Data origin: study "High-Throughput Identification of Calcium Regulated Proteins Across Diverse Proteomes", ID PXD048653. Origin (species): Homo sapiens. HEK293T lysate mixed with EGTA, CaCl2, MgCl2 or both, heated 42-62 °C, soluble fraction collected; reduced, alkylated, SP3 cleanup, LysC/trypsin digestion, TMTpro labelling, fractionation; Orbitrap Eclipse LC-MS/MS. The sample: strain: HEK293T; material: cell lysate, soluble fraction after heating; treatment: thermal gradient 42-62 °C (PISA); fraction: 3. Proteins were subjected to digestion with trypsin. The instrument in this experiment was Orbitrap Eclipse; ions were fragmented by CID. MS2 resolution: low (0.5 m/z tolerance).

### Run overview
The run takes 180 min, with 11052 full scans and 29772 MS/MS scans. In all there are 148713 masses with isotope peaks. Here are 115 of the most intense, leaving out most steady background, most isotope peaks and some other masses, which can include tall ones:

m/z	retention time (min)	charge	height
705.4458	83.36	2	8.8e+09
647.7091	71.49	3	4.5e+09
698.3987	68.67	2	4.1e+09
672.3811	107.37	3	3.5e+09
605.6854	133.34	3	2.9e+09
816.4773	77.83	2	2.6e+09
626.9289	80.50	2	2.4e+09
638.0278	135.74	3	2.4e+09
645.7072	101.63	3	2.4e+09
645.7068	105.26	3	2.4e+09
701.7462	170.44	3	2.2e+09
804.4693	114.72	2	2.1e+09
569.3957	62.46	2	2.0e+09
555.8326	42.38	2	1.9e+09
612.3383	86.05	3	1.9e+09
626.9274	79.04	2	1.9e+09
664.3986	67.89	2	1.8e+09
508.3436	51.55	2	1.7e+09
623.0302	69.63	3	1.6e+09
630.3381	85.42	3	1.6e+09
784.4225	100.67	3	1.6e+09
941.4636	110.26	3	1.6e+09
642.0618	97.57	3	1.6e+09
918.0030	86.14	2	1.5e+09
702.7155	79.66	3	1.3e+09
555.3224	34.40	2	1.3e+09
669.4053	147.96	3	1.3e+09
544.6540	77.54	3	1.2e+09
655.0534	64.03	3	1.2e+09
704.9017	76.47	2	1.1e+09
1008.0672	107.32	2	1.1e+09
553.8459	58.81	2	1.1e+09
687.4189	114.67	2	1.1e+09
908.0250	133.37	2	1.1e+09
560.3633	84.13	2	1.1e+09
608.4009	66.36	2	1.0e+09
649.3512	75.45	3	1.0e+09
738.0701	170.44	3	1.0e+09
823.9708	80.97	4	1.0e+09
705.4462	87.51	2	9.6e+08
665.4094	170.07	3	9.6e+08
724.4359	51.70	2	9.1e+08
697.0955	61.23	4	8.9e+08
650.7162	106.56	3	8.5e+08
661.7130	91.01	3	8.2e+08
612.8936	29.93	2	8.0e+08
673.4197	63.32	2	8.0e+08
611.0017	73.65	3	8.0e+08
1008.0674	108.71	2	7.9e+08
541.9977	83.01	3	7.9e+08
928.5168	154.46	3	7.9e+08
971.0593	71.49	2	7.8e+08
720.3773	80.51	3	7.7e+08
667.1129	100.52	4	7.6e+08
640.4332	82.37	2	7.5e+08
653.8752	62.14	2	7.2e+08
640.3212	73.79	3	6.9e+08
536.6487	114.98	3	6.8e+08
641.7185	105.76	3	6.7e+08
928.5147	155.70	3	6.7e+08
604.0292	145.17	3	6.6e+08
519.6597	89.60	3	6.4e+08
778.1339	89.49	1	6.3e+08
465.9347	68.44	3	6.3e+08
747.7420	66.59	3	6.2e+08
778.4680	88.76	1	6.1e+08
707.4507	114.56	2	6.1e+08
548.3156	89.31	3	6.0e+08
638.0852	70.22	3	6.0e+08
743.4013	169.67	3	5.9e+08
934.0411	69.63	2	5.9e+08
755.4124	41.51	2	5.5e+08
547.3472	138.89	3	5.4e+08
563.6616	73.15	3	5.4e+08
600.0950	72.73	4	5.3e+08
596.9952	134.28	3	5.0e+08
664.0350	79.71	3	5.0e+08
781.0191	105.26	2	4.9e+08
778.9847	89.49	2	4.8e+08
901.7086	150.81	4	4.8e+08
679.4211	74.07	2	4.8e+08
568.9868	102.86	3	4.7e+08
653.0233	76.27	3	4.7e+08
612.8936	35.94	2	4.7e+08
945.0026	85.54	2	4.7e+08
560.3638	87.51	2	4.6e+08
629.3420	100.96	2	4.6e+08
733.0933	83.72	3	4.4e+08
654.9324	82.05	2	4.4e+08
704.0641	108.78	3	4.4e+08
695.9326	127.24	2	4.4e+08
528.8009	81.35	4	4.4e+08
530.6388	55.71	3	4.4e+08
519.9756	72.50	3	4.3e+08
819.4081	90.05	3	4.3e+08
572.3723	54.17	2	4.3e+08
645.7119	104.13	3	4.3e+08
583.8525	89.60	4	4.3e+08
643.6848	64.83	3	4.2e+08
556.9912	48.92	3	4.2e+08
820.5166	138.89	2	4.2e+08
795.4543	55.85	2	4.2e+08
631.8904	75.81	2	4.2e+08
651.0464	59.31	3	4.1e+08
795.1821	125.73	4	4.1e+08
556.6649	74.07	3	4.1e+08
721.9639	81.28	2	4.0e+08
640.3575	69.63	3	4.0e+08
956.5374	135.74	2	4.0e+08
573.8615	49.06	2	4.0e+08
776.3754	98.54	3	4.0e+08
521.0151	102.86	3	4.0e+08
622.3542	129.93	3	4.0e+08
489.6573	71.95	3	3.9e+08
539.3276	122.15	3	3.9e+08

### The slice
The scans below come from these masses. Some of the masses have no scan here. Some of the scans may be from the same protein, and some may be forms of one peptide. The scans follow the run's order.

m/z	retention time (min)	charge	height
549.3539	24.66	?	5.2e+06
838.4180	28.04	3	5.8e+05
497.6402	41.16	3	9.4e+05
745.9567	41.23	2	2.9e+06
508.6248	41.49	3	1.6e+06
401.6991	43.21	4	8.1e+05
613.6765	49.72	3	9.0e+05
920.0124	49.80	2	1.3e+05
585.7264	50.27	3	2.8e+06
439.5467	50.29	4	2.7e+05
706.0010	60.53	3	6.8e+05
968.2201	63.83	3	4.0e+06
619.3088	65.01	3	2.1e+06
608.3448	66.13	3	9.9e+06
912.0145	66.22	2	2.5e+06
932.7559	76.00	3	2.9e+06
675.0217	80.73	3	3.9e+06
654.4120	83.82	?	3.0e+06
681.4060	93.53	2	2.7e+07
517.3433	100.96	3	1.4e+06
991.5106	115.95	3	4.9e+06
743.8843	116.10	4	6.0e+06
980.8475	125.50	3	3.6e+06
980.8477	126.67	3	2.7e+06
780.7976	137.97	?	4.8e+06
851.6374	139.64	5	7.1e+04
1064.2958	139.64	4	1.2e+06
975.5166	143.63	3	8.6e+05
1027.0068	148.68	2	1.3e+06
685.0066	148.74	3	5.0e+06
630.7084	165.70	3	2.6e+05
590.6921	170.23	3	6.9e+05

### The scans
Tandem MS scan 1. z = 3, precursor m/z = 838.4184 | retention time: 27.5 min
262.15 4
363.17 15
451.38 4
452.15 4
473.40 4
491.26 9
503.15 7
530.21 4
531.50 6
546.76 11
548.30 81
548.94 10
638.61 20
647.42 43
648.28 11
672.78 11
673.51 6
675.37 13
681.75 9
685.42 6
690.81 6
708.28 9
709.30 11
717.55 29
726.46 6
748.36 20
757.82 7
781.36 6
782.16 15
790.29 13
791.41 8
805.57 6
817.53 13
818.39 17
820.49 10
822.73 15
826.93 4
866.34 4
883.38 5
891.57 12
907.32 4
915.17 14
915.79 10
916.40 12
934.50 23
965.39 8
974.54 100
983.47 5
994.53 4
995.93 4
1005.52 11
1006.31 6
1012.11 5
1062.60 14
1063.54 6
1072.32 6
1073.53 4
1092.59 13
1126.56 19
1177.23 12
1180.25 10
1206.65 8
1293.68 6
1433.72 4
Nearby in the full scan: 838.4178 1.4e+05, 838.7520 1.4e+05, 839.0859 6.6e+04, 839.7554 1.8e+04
Peak labels:
* 262.15 = y2+
* 363.17 = y3+
* 491.26 = y4+
* 530.21 = y5-H2O+
* 546.76 = b8++
* 548.30 = y5+
* 647.42 = y6+
* 648.28 = y6+ isotope
* 675.37 = b4+
* 681.75 = b11-H2O++
* 690.81 = b11++
* 717.55 = b12-H2O++
* 726.46 = b12++
* 748.36 = y7+
* 781.36 = b13-H2O++
* 790.29 = b13++
* 817.53 = y8-H2O+
* 818.39 = y8-NH3+
* 883.38 = b15++
* 891.57 = b6+
* 934.50 = y9+
* 974.54 = b17-H2O++
* 983.47 = b17++
* 1005.52 = b7+
* 1012.11 = b18++
* 1062.60 = y10+
* 1063.54 = y10+ isotope
* 1092.59 = b8+
* 1126.56 = b20++
* 1206.65 = b9+
* 1293.68 = b10+
* 1433.72 = b12-H2O+
Sequences that fit:
1. [TMTpro]-GALETDNSNSSAQVSTVGQTSR (very strong)
From: Trinucleotide repeat-containing gene 6B protein (TNRC6B, Q9UPQ9)

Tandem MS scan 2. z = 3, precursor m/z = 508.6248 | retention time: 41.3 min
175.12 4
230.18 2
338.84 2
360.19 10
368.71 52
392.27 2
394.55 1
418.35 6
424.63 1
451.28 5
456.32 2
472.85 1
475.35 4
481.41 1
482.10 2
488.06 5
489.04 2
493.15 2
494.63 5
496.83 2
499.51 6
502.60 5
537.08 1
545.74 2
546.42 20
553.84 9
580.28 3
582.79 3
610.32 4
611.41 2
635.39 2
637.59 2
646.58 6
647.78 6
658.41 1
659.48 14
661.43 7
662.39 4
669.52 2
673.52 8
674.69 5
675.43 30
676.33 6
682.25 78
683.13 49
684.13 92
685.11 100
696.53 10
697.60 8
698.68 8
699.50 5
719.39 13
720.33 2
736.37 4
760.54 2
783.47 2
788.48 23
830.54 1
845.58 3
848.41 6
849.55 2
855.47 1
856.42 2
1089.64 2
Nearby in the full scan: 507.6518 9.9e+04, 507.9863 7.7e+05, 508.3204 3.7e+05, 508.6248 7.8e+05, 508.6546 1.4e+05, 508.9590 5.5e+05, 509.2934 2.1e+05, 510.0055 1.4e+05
Peak labels:
* 175.12 = y1+
* 360.19 = y3+
* 368.71 = y6++
* 418.35 = b1+
* 475.35 = b2+
* 546.42 = b3+
* 553.84 = y10++
* 582.79 = b8++
* 659.48 = b4+
* 675.43 = b10++
* 719.39 = y6-NH3+
* 720.33 = y6-NH3+ isotope
* 736.37 = y6+
* 788.48 = b5+
* 845.58 = b6+
* 848.41 = y7-NH3+
* 849.55 = y7-NH3+ isotope
Sequences that fit:
1. [TMTpro]-IGALEGYRGQR (very strong)
From: Asparagine--tRNA ligase, cytoplasmic (NARS1, O43776)

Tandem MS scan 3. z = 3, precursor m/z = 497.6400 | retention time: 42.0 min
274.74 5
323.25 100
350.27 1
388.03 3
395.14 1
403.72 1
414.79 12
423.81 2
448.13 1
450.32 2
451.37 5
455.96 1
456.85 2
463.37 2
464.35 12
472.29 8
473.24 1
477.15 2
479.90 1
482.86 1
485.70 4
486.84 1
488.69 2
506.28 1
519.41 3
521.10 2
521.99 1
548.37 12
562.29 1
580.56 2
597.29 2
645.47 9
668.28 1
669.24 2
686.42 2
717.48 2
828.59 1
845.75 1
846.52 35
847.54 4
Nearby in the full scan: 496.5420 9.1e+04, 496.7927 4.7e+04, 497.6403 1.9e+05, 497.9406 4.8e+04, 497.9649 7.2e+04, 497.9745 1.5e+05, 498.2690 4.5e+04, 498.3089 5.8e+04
Peak labels:
* 274.74 = y2++
* 323.25 = y3++
* 388.03 = y4++
* 414.79 = b5-H2O++
* 451.37 = y1+
* 463.37 = b6-H2O++
* 472.29 = b6++
* 519.41 = b2+
* 548.37 = y2+
* 645.47 = y3+
* 717.48 = b4+
* 846.52 = b5+
* 847.54 = b5+ isotope
Sequences that fit:
1. [TMTpro]-ITPTEPPK[TMTpro] (very strong)
From: Intersectin-1 (ITSN1, Q15811)

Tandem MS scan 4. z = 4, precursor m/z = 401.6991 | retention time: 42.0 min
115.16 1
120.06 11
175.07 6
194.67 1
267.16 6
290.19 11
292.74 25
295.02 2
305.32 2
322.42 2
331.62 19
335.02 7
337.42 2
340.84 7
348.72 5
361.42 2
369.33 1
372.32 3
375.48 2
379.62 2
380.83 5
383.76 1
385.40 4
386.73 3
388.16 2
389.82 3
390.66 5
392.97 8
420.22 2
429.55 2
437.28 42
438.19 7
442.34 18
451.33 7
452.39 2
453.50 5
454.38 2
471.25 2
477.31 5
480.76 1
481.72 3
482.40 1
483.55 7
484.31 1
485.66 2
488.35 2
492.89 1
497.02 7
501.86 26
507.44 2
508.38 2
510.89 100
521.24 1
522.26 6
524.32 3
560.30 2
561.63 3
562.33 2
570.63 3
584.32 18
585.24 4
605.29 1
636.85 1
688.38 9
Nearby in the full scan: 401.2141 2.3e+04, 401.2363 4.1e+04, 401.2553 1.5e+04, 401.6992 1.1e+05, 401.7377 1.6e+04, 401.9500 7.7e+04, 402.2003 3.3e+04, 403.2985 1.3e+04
Peak labels:
* 120.06 = imm(F)
* 175.07 = y1+
* 290.19 = y2+
* 292.74 = y4++
* 331.62 = y7+++
* 361.42 = y5++
* 437.28 = y3+
* 438.19 = y3+ isotope
* 442.34 = b4++
* 501.86 = b5-H2O++
* 510.89 = b5++
Sequences that fit:
1. [TMTpro]-C[Carbamidomethyl]FRDHFFDR (very strong)
From: Asparagine--tRNA ligase, cytoplasmic (NARS1, O43776)

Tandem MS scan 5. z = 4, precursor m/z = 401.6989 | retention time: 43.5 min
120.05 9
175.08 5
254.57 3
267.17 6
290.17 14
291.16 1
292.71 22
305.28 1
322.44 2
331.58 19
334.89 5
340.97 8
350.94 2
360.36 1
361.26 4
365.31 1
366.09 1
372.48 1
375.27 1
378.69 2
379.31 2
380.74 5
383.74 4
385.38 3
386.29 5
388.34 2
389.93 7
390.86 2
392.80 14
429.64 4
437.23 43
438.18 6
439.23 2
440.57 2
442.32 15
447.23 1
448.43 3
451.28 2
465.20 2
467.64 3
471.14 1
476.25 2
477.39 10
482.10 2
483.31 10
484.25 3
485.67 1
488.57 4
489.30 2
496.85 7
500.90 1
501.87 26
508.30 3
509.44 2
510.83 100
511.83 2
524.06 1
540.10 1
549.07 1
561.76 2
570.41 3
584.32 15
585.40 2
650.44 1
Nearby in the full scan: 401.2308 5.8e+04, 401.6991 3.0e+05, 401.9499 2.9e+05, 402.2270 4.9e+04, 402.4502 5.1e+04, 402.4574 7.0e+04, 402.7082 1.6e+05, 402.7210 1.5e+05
The same precursor as scan 4, but 2 min later. The peaks in common include that scan's b4++, b5++, y1+, y2+, y3+, y4++, y5++ and y7+++.
Peak labels:
* 120.05 = imm(F)
* 175.08 = y1+
* 290.17 = y2+
* 292.71 = y4++
* 331.58 = y7+++
* 340.97 = b5+++
* 361.26 = y5++
* 437.23 = y3+
* 438.18 = y3+ isotope
* 442.32 = b4++
* 477.39 = b8+++
* 496.85 = y7++
* 501.87 = b5-H2O++
* 510.83 = b5++
* 570.41 = y8++
Sequences that fit:
1. [TMTpro]-C[Carbamidomethyl]FRDHFFDR (very strong)
From: Asparagine--tRNA ligase, cytoplasmic (NARS1, O43776)

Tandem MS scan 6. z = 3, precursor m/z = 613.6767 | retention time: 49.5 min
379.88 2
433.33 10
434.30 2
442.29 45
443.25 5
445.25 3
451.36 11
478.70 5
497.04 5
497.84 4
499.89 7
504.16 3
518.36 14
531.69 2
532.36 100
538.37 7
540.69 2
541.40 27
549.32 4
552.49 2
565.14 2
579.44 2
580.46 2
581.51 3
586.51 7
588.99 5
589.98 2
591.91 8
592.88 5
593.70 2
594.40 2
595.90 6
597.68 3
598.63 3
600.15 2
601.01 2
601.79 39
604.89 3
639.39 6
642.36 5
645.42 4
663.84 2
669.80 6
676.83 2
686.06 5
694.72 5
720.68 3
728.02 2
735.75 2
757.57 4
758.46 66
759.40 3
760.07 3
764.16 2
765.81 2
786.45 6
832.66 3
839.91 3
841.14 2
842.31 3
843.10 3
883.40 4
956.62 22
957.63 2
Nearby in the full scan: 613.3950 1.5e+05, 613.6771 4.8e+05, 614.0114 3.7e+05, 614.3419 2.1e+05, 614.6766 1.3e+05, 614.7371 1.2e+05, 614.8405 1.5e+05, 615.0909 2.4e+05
Peak labels:
* 433.33 = y1-H2O+ or y5-H2O++
* 442.29 = y5++
* 451.36 = y1+
* 518.36 = b7-H2O++
* 532.36 = y7-H2O++
* 538.37 = y2+
* 541.40 = y7++
* 639.39 = y3+
* 645.42 = b3+
* 758.46 = b4+
* 759.40 = b4+ isotope
* 786.45 = y4+
* 956.62 = b6+
* 957.63 = b6+ isotope
Sequences that fit:
1. [TMTpro]-EPNLPTPM[Oxidation]TSK[TMTpro] (very strong)
From: Trinucleotide repeat-containing gene 6B protein (TNRC6B, Q9UPQ9)

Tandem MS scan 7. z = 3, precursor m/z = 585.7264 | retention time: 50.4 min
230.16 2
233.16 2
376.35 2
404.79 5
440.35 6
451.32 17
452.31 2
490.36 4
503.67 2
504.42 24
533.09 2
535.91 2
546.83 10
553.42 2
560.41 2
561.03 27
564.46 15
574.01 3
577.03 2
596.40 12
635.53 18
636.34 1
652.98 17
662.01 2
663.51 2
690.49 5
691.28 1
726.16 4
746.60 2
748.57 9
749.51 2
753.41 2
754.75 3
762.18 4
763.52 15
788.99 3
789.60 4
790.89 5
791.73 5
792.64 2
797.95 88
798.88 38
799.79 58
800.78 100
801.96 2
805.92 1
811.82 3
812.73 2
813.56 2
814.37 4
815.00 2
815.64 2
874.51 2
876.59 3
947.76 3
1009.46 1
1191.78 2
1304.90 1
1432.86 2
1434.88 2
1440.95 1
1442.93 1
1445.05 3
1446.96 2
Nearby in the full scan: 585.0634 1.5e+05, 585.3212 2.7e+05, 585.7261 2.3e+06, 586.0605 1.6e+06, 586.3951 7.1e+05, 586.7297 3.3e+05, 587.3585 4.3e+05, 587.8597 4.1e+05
Peak labels:
* 376.35 = b1+
* 404.79 = b2++
* 440.35 = b3++
* 451.32 = y1+
* 452.31 = y1+ isotope
* 504.42 = b4++
* 561.03 = b5++
* 564.46 = y2+
* 596.40 = b6++
* 635.53 = y3+
* 636.34 = y3+ isotope
* 652.98 = b7++
* 690.49 = y7++
* 748.57 = y4+
* 749.51 = y4+ isotope
* 876.59 = y5+
* 947.76 = y6+
* 1191.78 = b6+
* 1304.90 = b7+
Sequences that fit:
1. [TMTpro]-AK[TMTpro]AQIALK[TMTpro] (very strong)
From: Malate dehydrogenase, cytoplasmic (MDH1, P40925)

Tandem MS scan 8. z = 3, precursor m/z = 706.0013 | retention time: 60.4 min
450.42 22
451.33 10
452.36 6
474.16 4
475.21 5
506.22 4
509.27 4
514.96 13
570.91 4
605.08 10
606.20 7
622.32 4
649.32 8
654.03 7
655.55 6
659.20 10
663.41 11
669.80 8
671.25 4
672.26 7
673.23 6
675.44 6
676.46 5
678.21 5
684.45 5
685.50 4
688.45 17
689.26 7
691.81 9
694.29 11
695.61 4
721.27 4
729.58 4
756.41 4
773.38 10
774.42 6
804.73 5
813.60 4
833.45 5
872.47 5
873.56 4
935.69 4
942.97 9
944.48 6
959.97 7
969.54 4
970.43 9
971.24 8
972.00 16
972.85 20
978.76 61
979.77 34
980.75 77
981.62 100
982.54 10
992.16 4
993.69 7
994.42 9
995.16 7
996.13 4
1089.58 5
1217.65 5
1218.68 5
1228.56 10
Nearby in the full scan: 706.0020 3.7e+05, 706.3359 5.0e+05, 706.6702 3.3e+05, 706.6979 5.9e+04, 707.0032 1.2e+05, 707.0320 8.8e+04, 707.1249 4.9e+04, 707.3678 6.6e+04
Peak labels:
* 450.42 = y6++
* 509.27 = b2+
* 514.96 = y7++
* 622.32 = y4+
* 663.41 = y10-H2O++
* 773.38 = b4+
* 774.42 = b4+ isotope
* 872.47 = b5+
* 1217.65 = b8+
Sequences that fit:
1. [TMTpro]-FGYTVSEENYMC[Carbamidomethyl]RR (strong)
From: Glucosamine 6-phosphate N-acetyltransferase (GNPNAT1, Q96EK6)

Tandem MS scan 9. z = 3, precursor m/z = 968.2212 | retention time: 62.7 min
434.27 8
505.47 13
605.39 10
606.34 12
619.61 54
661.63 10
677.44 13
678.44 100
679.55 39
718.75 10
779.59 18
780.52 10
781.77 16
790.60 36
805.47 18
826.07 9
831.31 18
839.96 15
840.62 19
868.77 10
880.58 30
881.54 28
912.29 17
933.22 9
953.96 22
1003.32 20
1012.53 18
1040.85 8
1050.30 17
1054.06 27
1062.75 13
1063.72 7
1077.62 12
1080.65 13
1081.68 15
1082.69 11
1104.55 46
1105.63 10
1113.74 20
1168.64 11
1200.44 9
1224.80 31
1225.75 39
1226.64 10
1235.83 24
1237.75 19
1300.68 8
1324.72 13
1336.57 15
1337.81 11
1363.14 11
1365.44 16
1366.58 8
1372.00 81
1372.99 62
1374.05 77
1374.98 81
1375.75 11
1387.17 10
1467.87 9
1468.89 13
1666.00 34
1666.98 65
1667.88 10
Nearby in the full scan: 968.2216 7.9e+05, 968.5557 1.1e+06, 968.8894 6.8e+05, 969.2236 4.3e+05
Peak labels:
* 434.27 = b1+
* 505.47 = b2+
* 606.34 = b3+
* 619.61 = b6++
* 677.44 = b4+
* 678.44 = y6+
* 679.55 = y6+ isotope
* 718.75 = b8++
* 779.59 = y7+
* 780.52 = y7+ isotope
* 790.60 = b10++
* 805.47 = b5+
* 839.96 = b11++
* 868.77 = b12++
* 880.58 = y8+
* 912.29 = b13++
* 1003.32 = b15-H2O++
* 1012.53 = b15++
* 1040.85 = y18-H2O++
* 1062.75 = b16++ or y10-H2O+
* 1080.65 = y10+
* 1224.80 = y12+
* 1237.75 = b6+
* 1467.87 = y15+
* 1666.00 = y17+
Sequences that fit:
1. [TMTpro]-EATAQK[TMTpro]PTGSVGSTVTTPPPLVR (very strong)
From: Transcriptional repressor p66-alpha (GATAD2A, Q86YP4)

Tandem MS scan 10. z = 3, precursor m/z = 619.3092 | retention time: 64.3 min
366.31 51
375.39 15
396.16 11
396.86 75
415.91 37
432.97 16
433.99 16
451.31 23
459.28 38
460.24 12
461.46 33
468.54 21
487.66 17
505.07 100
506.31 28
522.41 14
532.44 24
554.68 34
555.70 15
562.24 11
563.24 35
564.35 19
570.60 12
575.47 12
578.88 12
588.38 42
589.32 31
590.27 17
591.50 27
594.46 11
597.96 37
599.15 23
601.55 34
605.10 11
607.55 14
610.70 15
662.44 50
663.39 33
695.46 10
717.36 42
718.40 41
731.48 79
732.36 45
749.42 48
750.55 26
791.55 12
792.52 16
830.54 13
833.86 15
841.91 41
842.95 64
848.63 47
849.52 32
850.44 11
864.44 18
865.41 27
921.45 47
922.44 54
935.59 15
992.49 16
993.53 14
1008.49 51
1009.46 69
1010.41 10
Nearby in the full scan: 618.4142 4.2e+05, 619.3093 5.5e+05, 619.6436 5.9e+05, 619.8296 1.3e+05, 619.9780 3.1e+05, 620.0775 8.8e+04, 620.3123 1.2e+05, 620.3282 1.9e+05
Peak labels:
* 432.97 = y6++
* 459.28 = y3+
* 460.24 = y3+ isotope
* 461.46 = y7++
* 468.54 = b6++
* 505.07 = y8++
* 554.68 = y9++
* 563.24 = b2+
* 570.60 = b8++
* 588.38 = y4+
* 597.96 = y10++
* 662.44 = b3+
* 717.36 = y5+
* 749.42 = b4+
* 750.55 = b4+ isotope
* 848.63 = b5+
* 849.52 = b5+ isotope
* 864.44 = y6+
* 921.45 = y7+
* 935.59 = b6+
* 992.49 = b7+
* 1008.49 = y8+
Sequences that fit:
1. [TMTpro]-EEVSVSGFEEFHR (very strong)
From: Thioredoxin domain-containing protein 17 (TXNDC17, Q9BRA2)

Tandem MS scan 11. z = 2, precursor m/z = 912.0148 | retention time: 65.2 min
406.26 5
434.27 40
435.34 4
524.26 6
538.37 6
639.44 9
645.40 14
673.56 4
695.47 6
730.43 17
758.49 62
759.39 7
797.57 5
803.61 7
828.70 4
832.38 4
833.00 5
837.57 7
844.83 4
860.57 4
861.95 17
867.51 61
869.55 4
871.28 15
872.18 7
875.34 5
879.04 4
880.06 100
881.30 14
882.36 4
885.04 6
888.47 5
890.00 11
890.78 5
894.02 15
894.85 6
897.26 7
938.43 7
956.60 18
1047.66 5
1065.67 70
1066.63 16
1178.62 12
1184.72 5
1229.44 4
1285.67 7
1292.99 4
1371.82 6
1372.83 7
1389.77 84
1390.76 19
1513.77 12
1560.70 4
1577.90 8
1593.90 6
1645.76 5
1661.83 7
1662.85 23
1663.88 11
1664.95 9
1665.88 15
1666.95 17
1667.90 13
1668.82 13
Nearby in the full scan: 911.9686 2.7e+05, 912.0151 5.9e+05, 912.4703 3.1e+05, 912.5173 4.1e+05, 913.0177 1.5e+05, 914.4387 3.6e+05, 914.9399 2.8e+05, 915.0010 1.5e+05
Relative to scan 6, this peptide measures about 15.99 Da lighter. Shared peaks include that scan's b3+, b4+, b6+, y2+ and y3+.
Peak labels:
* 406.26 = a1+
* 434.27 = b1+
* 435.34 = b1+ isotope
* 538.37 = y2+
* 639.44 = y3+
* 645.40 = b3+
* 695.47 = y10++
* 730.43 = a4+
* 758.49 = b4+
* 759.39 = b4+ isotope
* 837.57 = b5-H2O+
* 867.51 = y5+
* 956.60 = b6+
* 1047.66 = y7-H2O+
* 1065.67 = y7+
* 1066.63 = y7+ isotope
* 1178.62 = y8+
* 1184.72 = b8+
* 1285.67 = b9+
* 1371.82 = y10-H2O+
* 1389.77 = y10+
* 1390.76 = y10+ isotope
Sequences that fit:
1. [TMTpro]-EPNLPTPMTSK[TMTpro] (very strong)
From: Trinucleotide repeat-containing gene 6B protein (TNRC6B, Q9UPQ9)

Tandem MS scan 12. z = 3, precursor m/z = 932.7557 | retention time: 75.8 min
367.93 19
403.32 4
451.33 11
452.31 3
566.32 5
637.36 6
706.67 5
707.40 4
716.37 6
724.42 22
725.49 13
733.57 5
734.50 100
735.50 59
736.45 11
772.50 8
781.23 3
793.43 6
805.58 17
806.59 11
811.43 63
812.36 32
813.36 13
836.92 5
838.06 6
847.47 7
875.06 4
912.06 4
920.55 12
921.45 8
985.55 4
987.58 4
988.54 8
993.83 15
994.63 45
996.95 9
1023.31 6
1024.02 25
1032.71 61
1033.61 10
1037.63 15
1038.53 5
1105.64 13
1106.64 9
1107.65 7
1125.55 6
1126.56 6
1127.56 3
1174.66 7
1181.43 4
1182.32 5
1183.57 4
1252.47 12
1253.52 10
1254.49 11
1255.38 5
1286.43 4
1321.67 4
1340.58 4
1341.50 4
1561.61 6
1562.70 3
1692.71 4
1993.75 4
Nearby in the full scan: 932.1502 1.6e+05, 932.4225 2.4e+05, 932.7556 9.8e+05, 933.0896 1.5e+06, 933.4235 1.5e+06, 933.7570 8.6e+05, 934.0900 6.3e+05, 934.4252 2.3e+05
Peak labels:
* 367.93 = y3++
* 403.32 = y4++
* 451.33 = y1+
* 452.31 = y1+ isotope
* 566.32 = b2+
* 637.36 = y2+
* 724.42 = b4+
* 725.49 = b4+ isotope
* 734.50 = y3+
* 735.50 = y3+ isotope
* 793.43 = b5-H2O+
* 805.58 = y4+
* 811.43 = b5+
* 812.36 = b5+ isotope
* 875.06 = b14++
* 920.55 = y5+
* 921.45 = y5+ isotope
* 987.58 = b16-H2O++
* 993.83 = y15++
* 1105.64 = y7+
* 1106.64 = y7+ isotope
* 1125.55 = b8+
Sequences that fit:
1. [TMTpro]-TC[Carbamidomethyl]SASPGC[Carbamidomethyl]C[Carbamidomethyl]GSMMGQDAPWK[TMTpro] (very strong)
From: Inositol-tetrakisphosphate 1-kinase (ITPK1, Q13572)

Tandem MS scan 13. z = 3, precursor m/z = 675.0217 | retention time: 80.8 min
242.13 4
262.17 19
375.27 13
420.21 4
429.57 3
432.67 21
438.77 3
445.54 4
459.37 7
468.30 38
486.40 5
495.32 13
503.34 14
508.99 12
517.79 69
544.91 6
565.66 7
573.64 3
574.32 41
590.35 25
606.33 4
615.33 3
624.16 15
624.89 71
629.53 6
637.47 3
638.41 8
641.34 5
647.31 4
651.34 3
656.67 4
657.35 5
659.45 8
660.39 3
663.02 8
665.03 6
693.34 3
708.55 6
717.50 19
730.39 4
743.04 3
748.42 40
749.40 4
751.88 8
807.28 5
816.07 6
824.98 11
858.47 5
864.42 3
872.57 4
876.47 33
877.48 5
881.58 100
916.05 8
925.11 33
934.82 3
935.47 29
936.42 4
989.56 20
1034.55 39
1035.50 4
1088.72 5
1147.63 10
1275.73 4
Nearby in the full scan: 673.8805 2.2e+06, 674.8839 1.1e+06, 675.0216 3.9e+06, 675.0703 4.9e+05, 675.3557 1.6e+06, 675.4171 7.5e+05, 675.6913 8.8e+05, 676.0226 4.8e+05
Peak labels:
* 262.17 = y2+
* 375.27 = y3+
* 420.21 = b1+
* 432.67 = b5++
* 438.77 = y8++
* 468.30 = b6++
* 495.32 = y9++
* 503.34 = y4+
* 517.79 = b7++
* 544.91 = y10++
* 574.32 = b8++
* 590.35 = y5+
* 606.33 = b2+
* 638.41 = b9++
* 659.45 = y6-H2O+
* 693.34 = b3+
* 717.50 = b11++
* 730.39 = y7-H2O+
* 748.42 = y7+
* 749.40 = y7+ isotope
* 751.88 = b12-H2O++
* 807.28 = b4+
* 816.07 = b13-H2O++
* 824.98 = b13++
* 858.47 = y8-H2O+
* 864.42 = b5+
* 872.57 = b14-H2O++
* 876.47 = y8+
* 877.48 = y8+ isotope
* 881.58 = b14++
* 916.05 = b15-H2O++
* 925.11 = b15++
* 935.47 = b6+
* 936.42 = b6+ isotope
* 989.56 = y9+
* 1034.55 = b7+
* 1035.50 = b7+ isotope
* 1088.72 = y10+
* 1147.63 = b8+
* 1275.73 = b9+
Sequences that fit:
1. [TMTpro]-DWSNGAVLQASSQLSR (very strong)
From: Transcriptional repressor p66-alpha (GATAD2A, Q86YP4)

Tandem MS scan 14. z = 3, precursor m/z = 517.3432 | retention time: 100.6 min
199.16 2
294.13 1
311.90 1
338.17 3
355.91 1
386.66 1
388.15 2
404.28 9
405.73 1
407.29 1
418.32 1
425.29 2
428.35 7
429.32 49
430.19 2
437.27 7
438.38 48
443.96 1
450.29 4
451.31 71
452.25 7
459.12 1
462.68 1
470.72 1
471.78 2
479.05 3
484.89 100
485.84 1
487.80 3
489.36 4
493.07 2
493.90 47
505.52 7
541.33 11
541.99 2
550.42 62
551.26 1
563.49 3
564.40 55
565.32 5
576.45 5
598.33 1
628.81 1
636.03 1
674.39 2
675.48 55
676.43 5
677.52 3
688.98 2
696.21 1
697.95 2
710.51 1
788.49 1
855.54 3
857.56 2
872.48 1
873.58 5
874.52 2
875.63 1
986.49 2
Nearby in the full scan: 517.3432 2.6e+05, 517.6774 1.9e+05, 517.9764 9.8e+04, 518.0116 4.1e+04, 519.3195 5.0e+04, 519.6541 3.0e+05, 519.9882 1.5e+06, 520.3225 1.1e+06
Peak labels:
* 338.17 = b4++
* 404.28 = b1+
* 428.35 = b6-H2O++
* 437.27 = b6++
* 438.38 = y5++
* 451.31 = y1+
* 452.25 = y1+ isotope
* 479.05 = y6-H2O++
* 484.89 = b7-H2O++
* 487.80 = y6++
* 493.90 = b7++
* 505.52 = b2+
* 541.33 = b8-H2O++
* 550.42 = b8++
* 564.40 = y2+
* 565.32 = y2+ isotope
* 576.45 = b3+
* 675.48 = b4+
* 676.43 = b4+ isotope
* 855.54 = b6-H2O+
* 873.58 = b6+
* 874.52 = b6+ isotope
Sequences that fit:
1. [TMTpro]-VTAVPTLLK[TMTpro] (very strong)
From: Thioredoxin domain-containing protein 17 (TXNDC17, Q9BRA2)

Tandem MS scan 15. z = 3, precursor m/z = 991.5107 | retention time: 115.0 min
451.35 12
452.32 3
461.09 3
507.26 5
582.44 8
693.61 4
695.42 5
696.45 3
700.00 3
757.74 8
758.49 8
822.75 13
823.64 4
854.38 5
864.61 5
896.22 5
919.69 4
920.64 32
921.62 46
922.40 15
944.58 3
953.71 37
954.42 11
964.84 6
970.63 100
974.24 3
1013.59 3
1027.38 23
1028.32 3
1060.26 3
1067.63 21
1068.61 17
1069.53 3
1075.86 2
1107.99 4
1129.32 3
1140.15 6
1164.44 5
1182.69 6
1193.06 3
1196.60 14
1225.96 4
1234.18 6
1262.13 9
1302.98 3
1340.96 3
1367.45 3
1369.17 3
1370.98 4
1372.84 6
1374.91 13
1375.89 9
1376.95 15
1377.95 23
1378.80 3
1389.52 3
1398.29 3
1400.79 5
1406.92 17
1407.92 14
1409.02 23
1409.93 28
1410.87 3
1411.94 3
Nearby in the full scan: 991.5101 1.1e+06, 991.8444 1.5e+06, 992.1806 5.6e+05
Peak labels:
* 451.35 = y1+
* 452.32 = y1+ isotope
* 507.26 = b2+
* 582.44 = y2+
* 695.42 = y3+
* 696.45 = y3+ isotope
* 822.75 = b8++
* 854.38 = b4+
* 896.22 = b9++
* 920.64 = y5+
* 953.71 = b10++
* 1027.38 = b11++
* 1060.26 = y12++
* 1067.63 = y6+
* 1068.61 = y6+ isotope
* 1182.69 = y7+
Sequences that fit:
1. [TMTpro]-SDW[Dioxidation]EVK[TMTpro]EEM[Oxidation]DFPQLMK[TMTpro] (strong)
From: Eukaryotic translation initiation factor 3 subunit D (EIF3D, O15371)

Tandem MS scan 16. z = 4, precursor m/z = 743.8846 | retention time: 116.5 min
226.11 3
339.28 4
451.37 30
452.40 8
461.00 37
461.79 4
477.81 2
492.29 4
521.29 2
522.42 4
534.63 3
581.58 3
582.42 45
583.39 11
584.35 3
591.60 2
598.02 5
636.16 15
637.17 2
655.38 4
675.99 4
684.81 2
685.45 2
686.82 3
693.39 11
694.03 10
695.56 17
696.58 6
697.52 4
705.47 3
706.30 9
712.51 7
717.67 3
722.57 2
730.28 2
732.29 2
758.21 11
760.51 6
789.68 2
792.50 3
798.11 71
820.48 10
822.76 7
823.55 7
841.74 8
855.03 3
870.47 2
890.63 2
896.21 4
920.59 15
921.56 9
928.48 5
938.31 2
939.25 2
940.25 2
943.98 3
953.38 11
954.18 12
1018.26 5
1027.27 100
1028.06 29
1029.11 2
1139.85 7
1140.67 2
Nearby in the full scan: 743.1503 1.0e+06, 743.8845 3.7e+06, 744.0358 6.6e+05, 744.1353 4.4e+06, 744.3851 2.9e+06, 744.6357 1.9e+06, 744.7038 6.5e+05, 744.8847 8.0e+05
Peak labels: no ion series assigned
Sequences that fit: no confident match

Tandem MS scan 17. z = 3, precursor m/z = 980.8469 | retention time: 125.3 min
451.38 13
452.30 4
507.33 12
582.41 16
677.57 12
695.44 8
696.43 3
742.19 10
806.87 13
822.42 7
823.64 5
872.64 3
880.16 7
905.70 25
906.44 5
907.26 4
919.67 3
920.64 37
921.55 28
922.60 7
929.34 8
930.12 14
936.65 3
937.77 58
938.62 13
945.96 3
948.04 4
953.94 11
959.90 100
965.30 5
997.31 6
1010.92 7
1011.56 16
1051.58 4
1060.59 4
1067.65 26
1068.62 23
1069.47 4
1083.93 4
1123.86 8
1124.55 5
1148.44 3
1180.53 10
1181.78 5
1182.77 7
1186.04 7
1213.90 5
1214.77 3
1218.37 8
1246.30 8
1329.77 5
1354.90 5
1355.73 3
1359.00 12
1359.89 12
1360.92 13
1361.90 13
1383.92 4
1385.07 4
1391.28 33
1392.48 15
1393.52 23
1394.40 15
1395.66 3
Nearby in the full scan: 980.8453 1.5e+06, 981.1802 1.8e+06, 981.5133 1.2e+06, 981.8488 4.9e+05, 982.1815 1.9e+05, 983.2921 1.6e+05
Compared with scan 15, the neutral mass is about 31.99 Da lighter. The peaks in common include that scan's b2+, y1+, y2+, y3+, y5+, y6+ and y7+. Shifted by that mass, divided by the ion's charge: that scan's b4+ to 822.42, b9++ to 880.16, b10++ to 937.77.
Peak labels:
* 451.38 = y1+
* 452.30 = y1+ isotope
* 507.33 = b2+
* 582.41 = y2+
* 677.57 = b6++ or y3-H2O+
* 695.44 = y3+
* 696.43 = y3+ isotope
* 742.19 = b7++
* 822.42 = b4+
* 880.16 = b9++
* 920.64 = y5+
* 937.77 = b10++
* 1067.65 = y6+
* 1123.86 = b13++
* 1124.55 = y13++
* 1180.53 = b14++
* 1182.77 = y7+
* 1329.77 = y8+
Sequences that fit:
1. [TMTpro]-SDWEVK[TMTpro]EEM[Oxidation]DFPQLMK[TMTpro] (very strong)
From: Eukaryotic translation initiation factor 3 subunit D (EIF3D, O15371)

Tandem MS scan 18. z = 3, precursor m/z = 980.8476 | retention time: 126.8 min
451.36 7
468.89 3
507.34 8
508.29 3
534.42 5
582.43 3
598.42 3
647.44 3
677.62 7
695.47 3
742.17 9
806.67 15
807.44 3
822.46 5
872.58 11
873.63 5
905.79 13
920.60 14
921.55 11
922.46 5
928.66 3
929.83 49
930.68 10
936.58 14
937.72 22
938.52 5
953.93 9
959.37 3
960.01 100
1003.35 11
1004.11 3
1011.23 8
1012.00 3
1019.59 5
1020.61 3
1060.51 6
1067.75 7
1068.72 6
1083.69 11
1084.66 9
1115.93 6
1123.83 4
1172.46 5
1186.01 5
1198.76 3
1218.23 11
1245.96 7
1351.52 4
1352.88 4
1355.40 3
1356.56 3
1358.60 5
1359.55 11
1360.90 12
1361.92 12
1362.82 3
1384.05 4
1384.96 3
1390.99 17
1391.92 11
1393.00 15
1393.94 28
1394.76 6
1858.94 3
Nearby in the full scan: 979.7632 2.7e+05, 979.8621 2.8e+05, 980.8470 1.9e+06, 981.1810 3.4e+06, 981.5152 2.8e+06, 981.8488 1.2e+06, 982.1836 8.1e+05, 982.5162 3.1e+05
The same precursor as scan 17, but 2 min later. A modification may sit on another residue here, which would move the fragments between the two sites. Shared peaks include scan 17's b2+, b4+, b7++ and y1+.
Peak labels:
* 451.36 = y1+
* 468.89 = y5++
* 507.34 = b2+
* 508.29 = b2+ isotope
* 598.42 = y2+
* 677.62 = b6++
* 742.17 = b7++
* 806.67 = b8++
* 822.46 = b4+
* 920.60 = b10-H2O++
* 929.83 = b10++
* 936.58 = y5+
* 1003.35 = b11++
* 1083.69 = y6+
* 1084.66 = y6+ isotope
* 1172.46 = b14++
* 1198.76 = y7+
* 1245.96 = b15++
Sequences that fit:
1. [TMTpro]-SDWEVK[TMTpro]EEMDFPQLM[Oxidation]K[TMTpro] (weak)
2. [TMTpro]-SDWEVK[TMTpro]EEM[Oxidation]DFPQLMK[TMTpro] (weak)
The site of the modification is ambiguous.
From: Eukaryotic translation initiation factor 3 subunit D (EIF3D, O15371)

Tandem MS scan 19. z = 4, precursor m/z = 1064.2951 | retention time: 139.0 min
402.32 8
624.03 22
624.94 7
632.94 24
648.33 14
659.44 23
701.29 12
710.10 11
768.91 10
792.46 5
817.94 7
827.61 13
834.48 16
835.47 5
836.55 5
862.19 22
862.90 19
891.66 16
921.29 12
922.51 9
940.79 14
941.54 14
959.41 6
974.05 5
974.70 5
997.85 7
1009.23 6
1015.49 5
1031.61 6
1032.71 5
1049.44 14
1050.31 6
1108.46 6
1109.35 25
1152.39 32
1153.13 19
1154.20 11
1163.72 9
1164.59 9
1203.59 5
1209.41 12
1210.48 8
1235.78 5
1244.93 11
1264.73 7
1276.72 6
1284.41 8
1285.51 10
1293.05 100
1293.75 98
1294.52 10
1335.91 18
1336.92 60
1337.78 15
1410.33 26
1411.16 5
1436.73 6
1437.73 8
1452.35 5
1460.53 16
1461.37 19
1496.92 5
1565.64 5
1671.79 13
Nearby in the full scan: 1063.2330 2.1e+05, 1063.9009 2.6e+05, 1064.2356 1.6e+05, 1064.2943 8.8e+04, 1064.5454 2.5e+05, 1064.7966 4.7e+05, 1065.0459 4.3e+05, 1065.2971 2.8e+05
Peak labels:
* 402.32 = y3+
* 632.94 = b8++
* 648.33 = b3+
* 834.48 = b4+
* 835.47 = b4+ isotope
* 862.19 = y24+++
* 921.29 = b5+
* 974.05 = y27+++
* 997.85 = y28+++
* 1049.44 = b6+
* 1050.31 = b6+ isotope
* 1108.46 = y20++
* 1152.39 = y21++
* 1163.72 = b7+
* 1293.05 = y24++
* 1436.73 = b10+
* 1460.53 = y27++
* 1565.64 = b11-H2O+
Sequences that fit:
1. [TMTpro]-EVDWSQNTATFSPAISPTHPGEGLVLRPLC[Carbamidomethyl]TADLNR (strong)
From: Glucosamine 6-phosphate N-acetyltransferase (GNPNAT1, Q96EK6)

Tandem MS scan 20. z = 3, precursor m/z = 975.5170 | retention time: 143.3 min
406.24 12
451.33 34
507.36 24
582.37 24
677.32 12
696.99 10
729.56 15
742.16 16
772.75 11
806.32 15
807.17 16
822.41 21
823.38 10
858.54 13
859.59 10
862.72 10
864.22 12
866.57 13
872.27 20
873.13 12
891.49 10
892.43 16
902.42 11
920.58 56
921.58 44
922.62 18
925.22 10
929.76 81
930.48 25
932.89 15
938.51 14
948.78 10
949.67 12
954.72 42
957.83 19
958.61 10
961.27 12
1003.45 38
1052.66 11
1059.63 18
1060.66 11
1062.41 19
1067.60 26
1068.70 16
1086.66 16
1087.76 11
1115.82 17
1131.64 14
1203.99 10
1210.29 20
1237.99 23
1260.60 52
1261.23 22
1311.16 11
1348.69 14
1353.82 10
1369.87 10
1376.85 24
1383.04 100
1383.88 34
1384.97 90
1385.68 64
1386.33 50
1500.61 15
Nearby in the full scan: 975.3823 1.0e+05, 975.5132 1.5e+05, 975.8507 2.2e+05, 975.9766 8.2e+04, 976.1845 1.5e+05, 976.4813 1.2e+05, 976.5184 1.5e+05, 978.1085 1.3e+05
Relative to scan 17, the neutral mass is about 15.99 Da lighter. The peaks in common include scan 17's b2+, b4+, b7++, y1+, y2+, y5+ and y6+. Moved by the same mass, divided by the ion's charge: that scan's b9++ to 872.27, b10++ to 929.76, b13++ to 1115.82.
Peak labels:
* 451.33 = y1+
* 507.36 = b2+
* 582.37 = y2+
* 742.16 = b7++
* 822.41 = b4+
* 823.38 = b4+ isotope
* 872.27 = b9++
* 920.58 = y5+
* 929.76 = b10++
* 1003.45 = b11++
* 1067.60 = y6+
* 1068.70 = y6+ isotope
* 1115.82 = b13++
* 1353.82 = b6+
Sequences that fit:
1. [TMTpro]-SDWEVK[TMTpro]EEMDFPQLMK[TMTpro] (very strong)
From: Eukaryotic translation initiation factor 3 subunit D (EIF3D, O15371)

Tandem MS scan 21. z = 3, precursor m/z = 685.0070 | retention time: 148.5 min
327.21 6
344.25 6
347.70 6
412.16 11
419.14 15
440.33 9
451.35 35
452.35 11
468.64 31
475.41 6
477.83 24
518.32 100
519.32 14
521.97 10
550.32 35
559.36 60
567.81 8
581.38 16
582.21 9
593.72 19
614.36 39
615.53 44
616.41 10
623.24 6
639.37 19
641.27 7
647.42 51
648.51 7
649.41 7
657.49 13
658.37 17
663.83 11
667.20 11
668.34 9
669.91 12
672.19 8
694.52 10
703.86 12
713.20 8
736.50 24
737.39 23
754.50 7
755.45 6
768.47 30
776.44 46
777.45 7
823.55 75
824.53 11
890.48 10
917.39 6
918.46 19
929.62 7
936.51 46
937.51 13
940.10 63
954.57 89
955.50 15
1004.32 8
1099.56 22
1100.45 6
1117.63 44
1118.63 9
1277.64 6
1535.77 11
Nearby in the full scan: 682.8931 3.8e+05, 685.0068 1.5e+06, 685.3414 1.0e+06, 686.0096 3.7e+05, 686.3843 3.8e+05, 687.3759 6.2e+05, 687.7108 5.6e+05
Peak labels:
* 440.33 = a1+
* 468.64 = y7++
* 477.83 = b5++
* 518.32 = y4+
* 519.32 = y4+ isotope
* 550.32 = y8++
* 559.36 = b6++
* 581.38 = b2+
* 615.53 = y9++
* 639.37 = b7++
* 647.42 = y5+
* 648.51 = y5+ isotope
* 694.52 = b3+
* 703.86 = b8++
* 768.47 = b9++
* 776.44 = y6+
* 777.45 = y6+ isotope
* 823.55 = b4+
* 824.53 = b4+ isotope
* 890.48 = b11++
* 918.46 = y7-H2O+
* 936.51 = y7+
* 937.51 = y7+ isotope
* 940.10 = b12++
* 954.57 = b5+
* 955.50 = b5+ isotope
* 1099.56 = y8+
* 1100.45 = y8+ isotope
* 1117.63 = b6+
* 1118.63 = b6+ isotope
* 1277.64 = b7+
* 1535.77 = b9+
Sequences that fit:
1. [TMTpro]-YILEMYC[Carbamidomethyl]EEPFVR (very strong)
From: Pseudouridylate synthase 1 homolog (PUS1, Q9Y606)

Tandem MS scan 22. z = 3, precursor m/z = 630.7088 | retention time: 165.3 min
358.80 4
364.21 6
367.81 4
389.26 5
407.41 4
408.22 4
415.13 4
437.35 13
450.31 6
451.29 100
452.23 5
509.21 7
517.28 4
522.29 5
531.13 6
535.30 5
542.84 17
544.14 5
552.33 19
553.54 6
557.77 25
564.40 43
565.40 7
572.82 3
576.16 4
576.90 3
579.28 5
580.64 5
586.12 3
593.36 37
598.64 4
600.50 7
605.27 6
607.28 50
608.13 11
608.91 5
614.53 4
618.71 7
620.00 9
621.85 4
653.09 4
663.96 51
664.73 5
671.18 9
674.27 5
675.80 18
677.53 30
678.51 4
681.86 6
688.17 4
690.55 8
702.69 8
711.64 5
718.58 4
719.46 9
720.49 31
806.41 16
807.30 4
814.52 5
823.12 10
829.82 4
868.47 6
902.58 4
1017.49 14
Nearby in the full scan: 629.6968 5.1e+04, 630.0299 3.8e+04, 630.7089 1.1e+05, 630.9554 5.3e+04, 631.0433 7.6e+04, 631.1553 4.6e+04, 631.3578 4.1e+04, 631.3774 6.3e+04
Peak labels:
* 437.35 = y5++
* 451.29 = y1+
* 452.23 = y1+ isotope
* 509.21 = b5++
* 542.84 = y7++
* 557.77 = b6++
* 564.40 = y2+
* 565.40 = y2+ isotope
* 607.28 = b7++
* 663.96 = b8++
* 677.53 = y3+
* 678.51 = y3+ isotope
* 720.49 = b9++
* 806.41 = b3+
* 807.30 = b3+ isotope
* 1017.49 = b5+
Sequences that fit:
1. [TMTpro]-WEWPNPVLLK[TMTpro] (very strong)
From: Poly(A) polymerase alpha (PAPOLA, P51003) (or a close relative)

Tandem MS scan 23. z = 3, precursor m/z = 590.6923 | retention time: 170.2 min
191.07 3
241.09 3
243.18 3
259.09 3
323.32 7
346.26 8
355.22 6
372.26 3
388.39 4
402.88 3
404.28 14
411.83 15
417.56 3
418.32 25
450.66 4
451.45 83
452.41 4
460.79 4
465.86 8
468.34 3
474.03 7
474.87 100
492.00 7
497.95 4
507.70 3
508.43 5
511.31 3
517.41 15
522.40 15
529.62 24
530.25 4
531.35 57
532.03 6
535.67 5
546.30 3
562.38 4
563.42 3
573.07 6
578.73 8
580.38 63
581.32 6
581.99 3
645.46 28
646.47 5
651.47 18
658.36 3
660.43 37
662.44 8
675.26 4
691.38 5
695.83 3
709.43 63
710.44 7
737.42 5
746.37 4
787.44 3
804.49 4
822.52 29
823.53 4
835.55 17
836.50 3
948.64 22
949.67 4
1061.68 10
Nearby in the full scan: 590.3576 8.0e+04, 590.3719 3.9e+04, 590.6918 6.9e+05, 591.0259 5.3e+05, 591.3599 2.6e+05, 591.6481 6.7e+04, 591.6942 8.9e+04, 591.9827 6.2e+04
Peak labels:
* 411.83 = b4++
* 451.45 = y1+
* 465.86 = y6-H2O++
* 474.87 = y6++
* 522.40 = y7-H2O++
* 531.35 = y7++
* 662.44 = y3-NH3+
* 691.38 = b3-H2O+
* 709.43 = b3+
* 710.44 = b3+ isotope
* 804.49 = b4-H2O+
* 822.52 = b4+
* 823.53 = b4+ isotope
* 948.64 = y6+
* 949.67 = y6+ isotope
* 1061.68 = y7+
Sequences that fit:
1. [TMTpro]-FEQIVGILDK[TMTpro] (strong)
From: Ephrin type-A receptor 7 (EPHA7, Q15375)

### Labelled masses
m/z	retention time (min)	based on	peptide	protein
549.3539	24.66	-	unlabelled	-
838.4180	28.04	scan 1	[TMTpro]-GALETDNSNSSAQVSTVGQTSR	TNRC6B
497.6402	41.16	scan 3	[TMTpro]-ITPTEPPK[TMTpro]	ITSN1
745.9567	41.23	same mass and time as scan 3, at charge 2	[TMTpro]-ITPTEPPK[TMTpro]	ITSN1
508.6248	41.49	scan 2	[TMTpro]-IGALEGYRGQR	NARS1
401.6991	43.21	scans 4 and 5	[TMTpro]-C[Carbamidomethyl]FRDHFFDR	NARS1
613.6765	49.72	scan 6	[TMTpro]-EPNLPTPM[Oxidation]TSK[TMTpro]	TNRC6B
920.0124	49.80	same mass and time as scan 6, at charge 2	[TMTpro]-EPNLPTPM[Oxidation]TSK[TMTpro]	TNRC6B
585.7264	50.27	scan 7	[TMTpro]-AK[TMTpro]AQIALK[TMTpro]	MDH1
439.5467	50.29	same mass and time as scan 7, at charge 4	[TMTpro]-AK[TMTpro]AQIALK[TMTpro]	MDH1
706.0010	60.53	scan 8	[TMTpro]-FGYTVSEENYMC[Carbamidomethyl]RR	GNPNAT1
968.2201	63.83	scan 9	[TMTpro]-EATAQK[TMTpro]PTGSVGSTVTTPPPLVR	GATAD2A
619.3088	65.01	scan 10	[TMTpro]-EEVSVSGFEEFHR	TXNDC17
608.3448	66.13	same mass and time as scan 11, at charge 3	[TMTpro]-EPNLPTPMTSK[TMTpro]	TNRC6B
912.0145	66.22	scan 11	[TMTpro]-EPNLPTPMTSK[TMTpro]	TNRC6B
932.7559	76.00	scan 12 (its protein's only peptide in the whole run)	[TMTpro]-TC[Carbamidomethyl]SASPGC[Carbamidomethyl]C[Carbamidomethyl]GSMMGQDAPWK[TMTpro]	ITPK1 (rests on one peptide)
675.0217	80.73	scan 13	[TMTpro]-DWSNGAVLQASSQLSR	GATAD2A
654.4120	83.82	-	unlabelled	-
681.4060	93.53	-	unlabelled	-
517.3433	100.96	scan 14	[TMTpro]-VTAVPTLLK[TMTpro]	TXNDC17
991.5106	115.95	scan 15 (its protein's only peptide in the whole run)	[TMTpro]-SDW[Dioxidation]EVK[TMTpro]EEM[Oxidation]DFPQLMK[TMTpro]	EIF3D (rests on one peptide)
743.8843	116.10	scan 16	unlabelled	-
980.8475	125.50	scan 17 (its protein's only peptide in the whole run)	[TMTpro]-SDWEVK[TMTpro]EEM[Oxidation]DFPQLMK[TMTpro]	EIF3D (rests on one peptide)
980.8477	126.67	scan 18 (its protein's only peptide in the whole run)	[TMTpro]-SDWEVK[TMTpro]EEMDFPQLM[Oxidation]K[TMTpro] (site uncertain)	EIF3D (rests on one peptide)
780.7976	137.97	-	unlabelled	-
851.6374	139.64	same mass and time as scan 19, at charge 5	[TMTpro]-EVDWSQNTATFSPAISPTHPGEGLVLRPLC[Carbamidomethyl]TADLNR	GNPNAT1
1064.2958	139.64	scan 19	[TMTpro]-EVDWSQNTATFSPAISPTHPGEGLVLRPLC[Carbamidomethyl]TADLNR	GNPNAT1
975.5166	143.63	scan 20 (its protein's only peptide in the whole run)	[TMTpro]-SDWEVK[TMTpro]EEMDFPQLMK[TMTpro]	EIF3D (rests on one peptide)
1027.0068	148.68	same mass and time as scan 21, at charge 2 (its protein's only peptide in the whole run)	[TMTpro]-YILEMYC[Carbamidomethyl]EEPFVR	PUS1 (rests on one peptide)
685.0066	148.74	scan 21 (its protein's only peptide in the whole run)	[TMTpro]-YILEMYC[Carbamidomethyl]EEPFVR	PUS1 (rests on one peptide)
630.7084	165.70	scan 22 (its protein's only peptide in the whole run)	[TMTpro]-WEWPNPVLLK[TMTpro]	PAPOLA (or a close relative) (rests on one peptide)
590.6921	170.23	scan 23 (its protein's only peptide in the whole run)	[TMTpro]-FEQIVGILDK[TMTpro]	EPHA7 (rests on one peptide)

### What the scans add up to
- Scans 1, 6 and 11: 2 peptides of Trinucleotide repeat-containing gene 6B protein (TNRC6B, Q9UPQ9). These scans cover residues 323-344 and 922-932 of its 1833 residues.
- Scans 2, 4 and 5: 2 peptides of Asparagine--tRNA ligase, cytoplasmic (NARS1, O43776). These scans cover residues 117-127 and 255-263 of its 548 residues.
- Scans 8 and 19: 2 peptides of Glucosamine 6-phosphate N-acetyltransferase (GNPNAT1, Q96EK6). These scans cover residues 16-51 and 168-181 of its 184 residues.
- Scans 9 and 13: 2 peptides of Transcriptional repressor p66-alpha (GATAD2A, Q86YP4). These scans cover residues 173-195 and 517-532 of its 633 residues.
- Scans 10 and 14: 2 peptides of Thioredoxin domain-containing protein 17 (TXNDC17, Q9BRA2). These scans cover residues 5-17 and 90-98 of its 123 residues.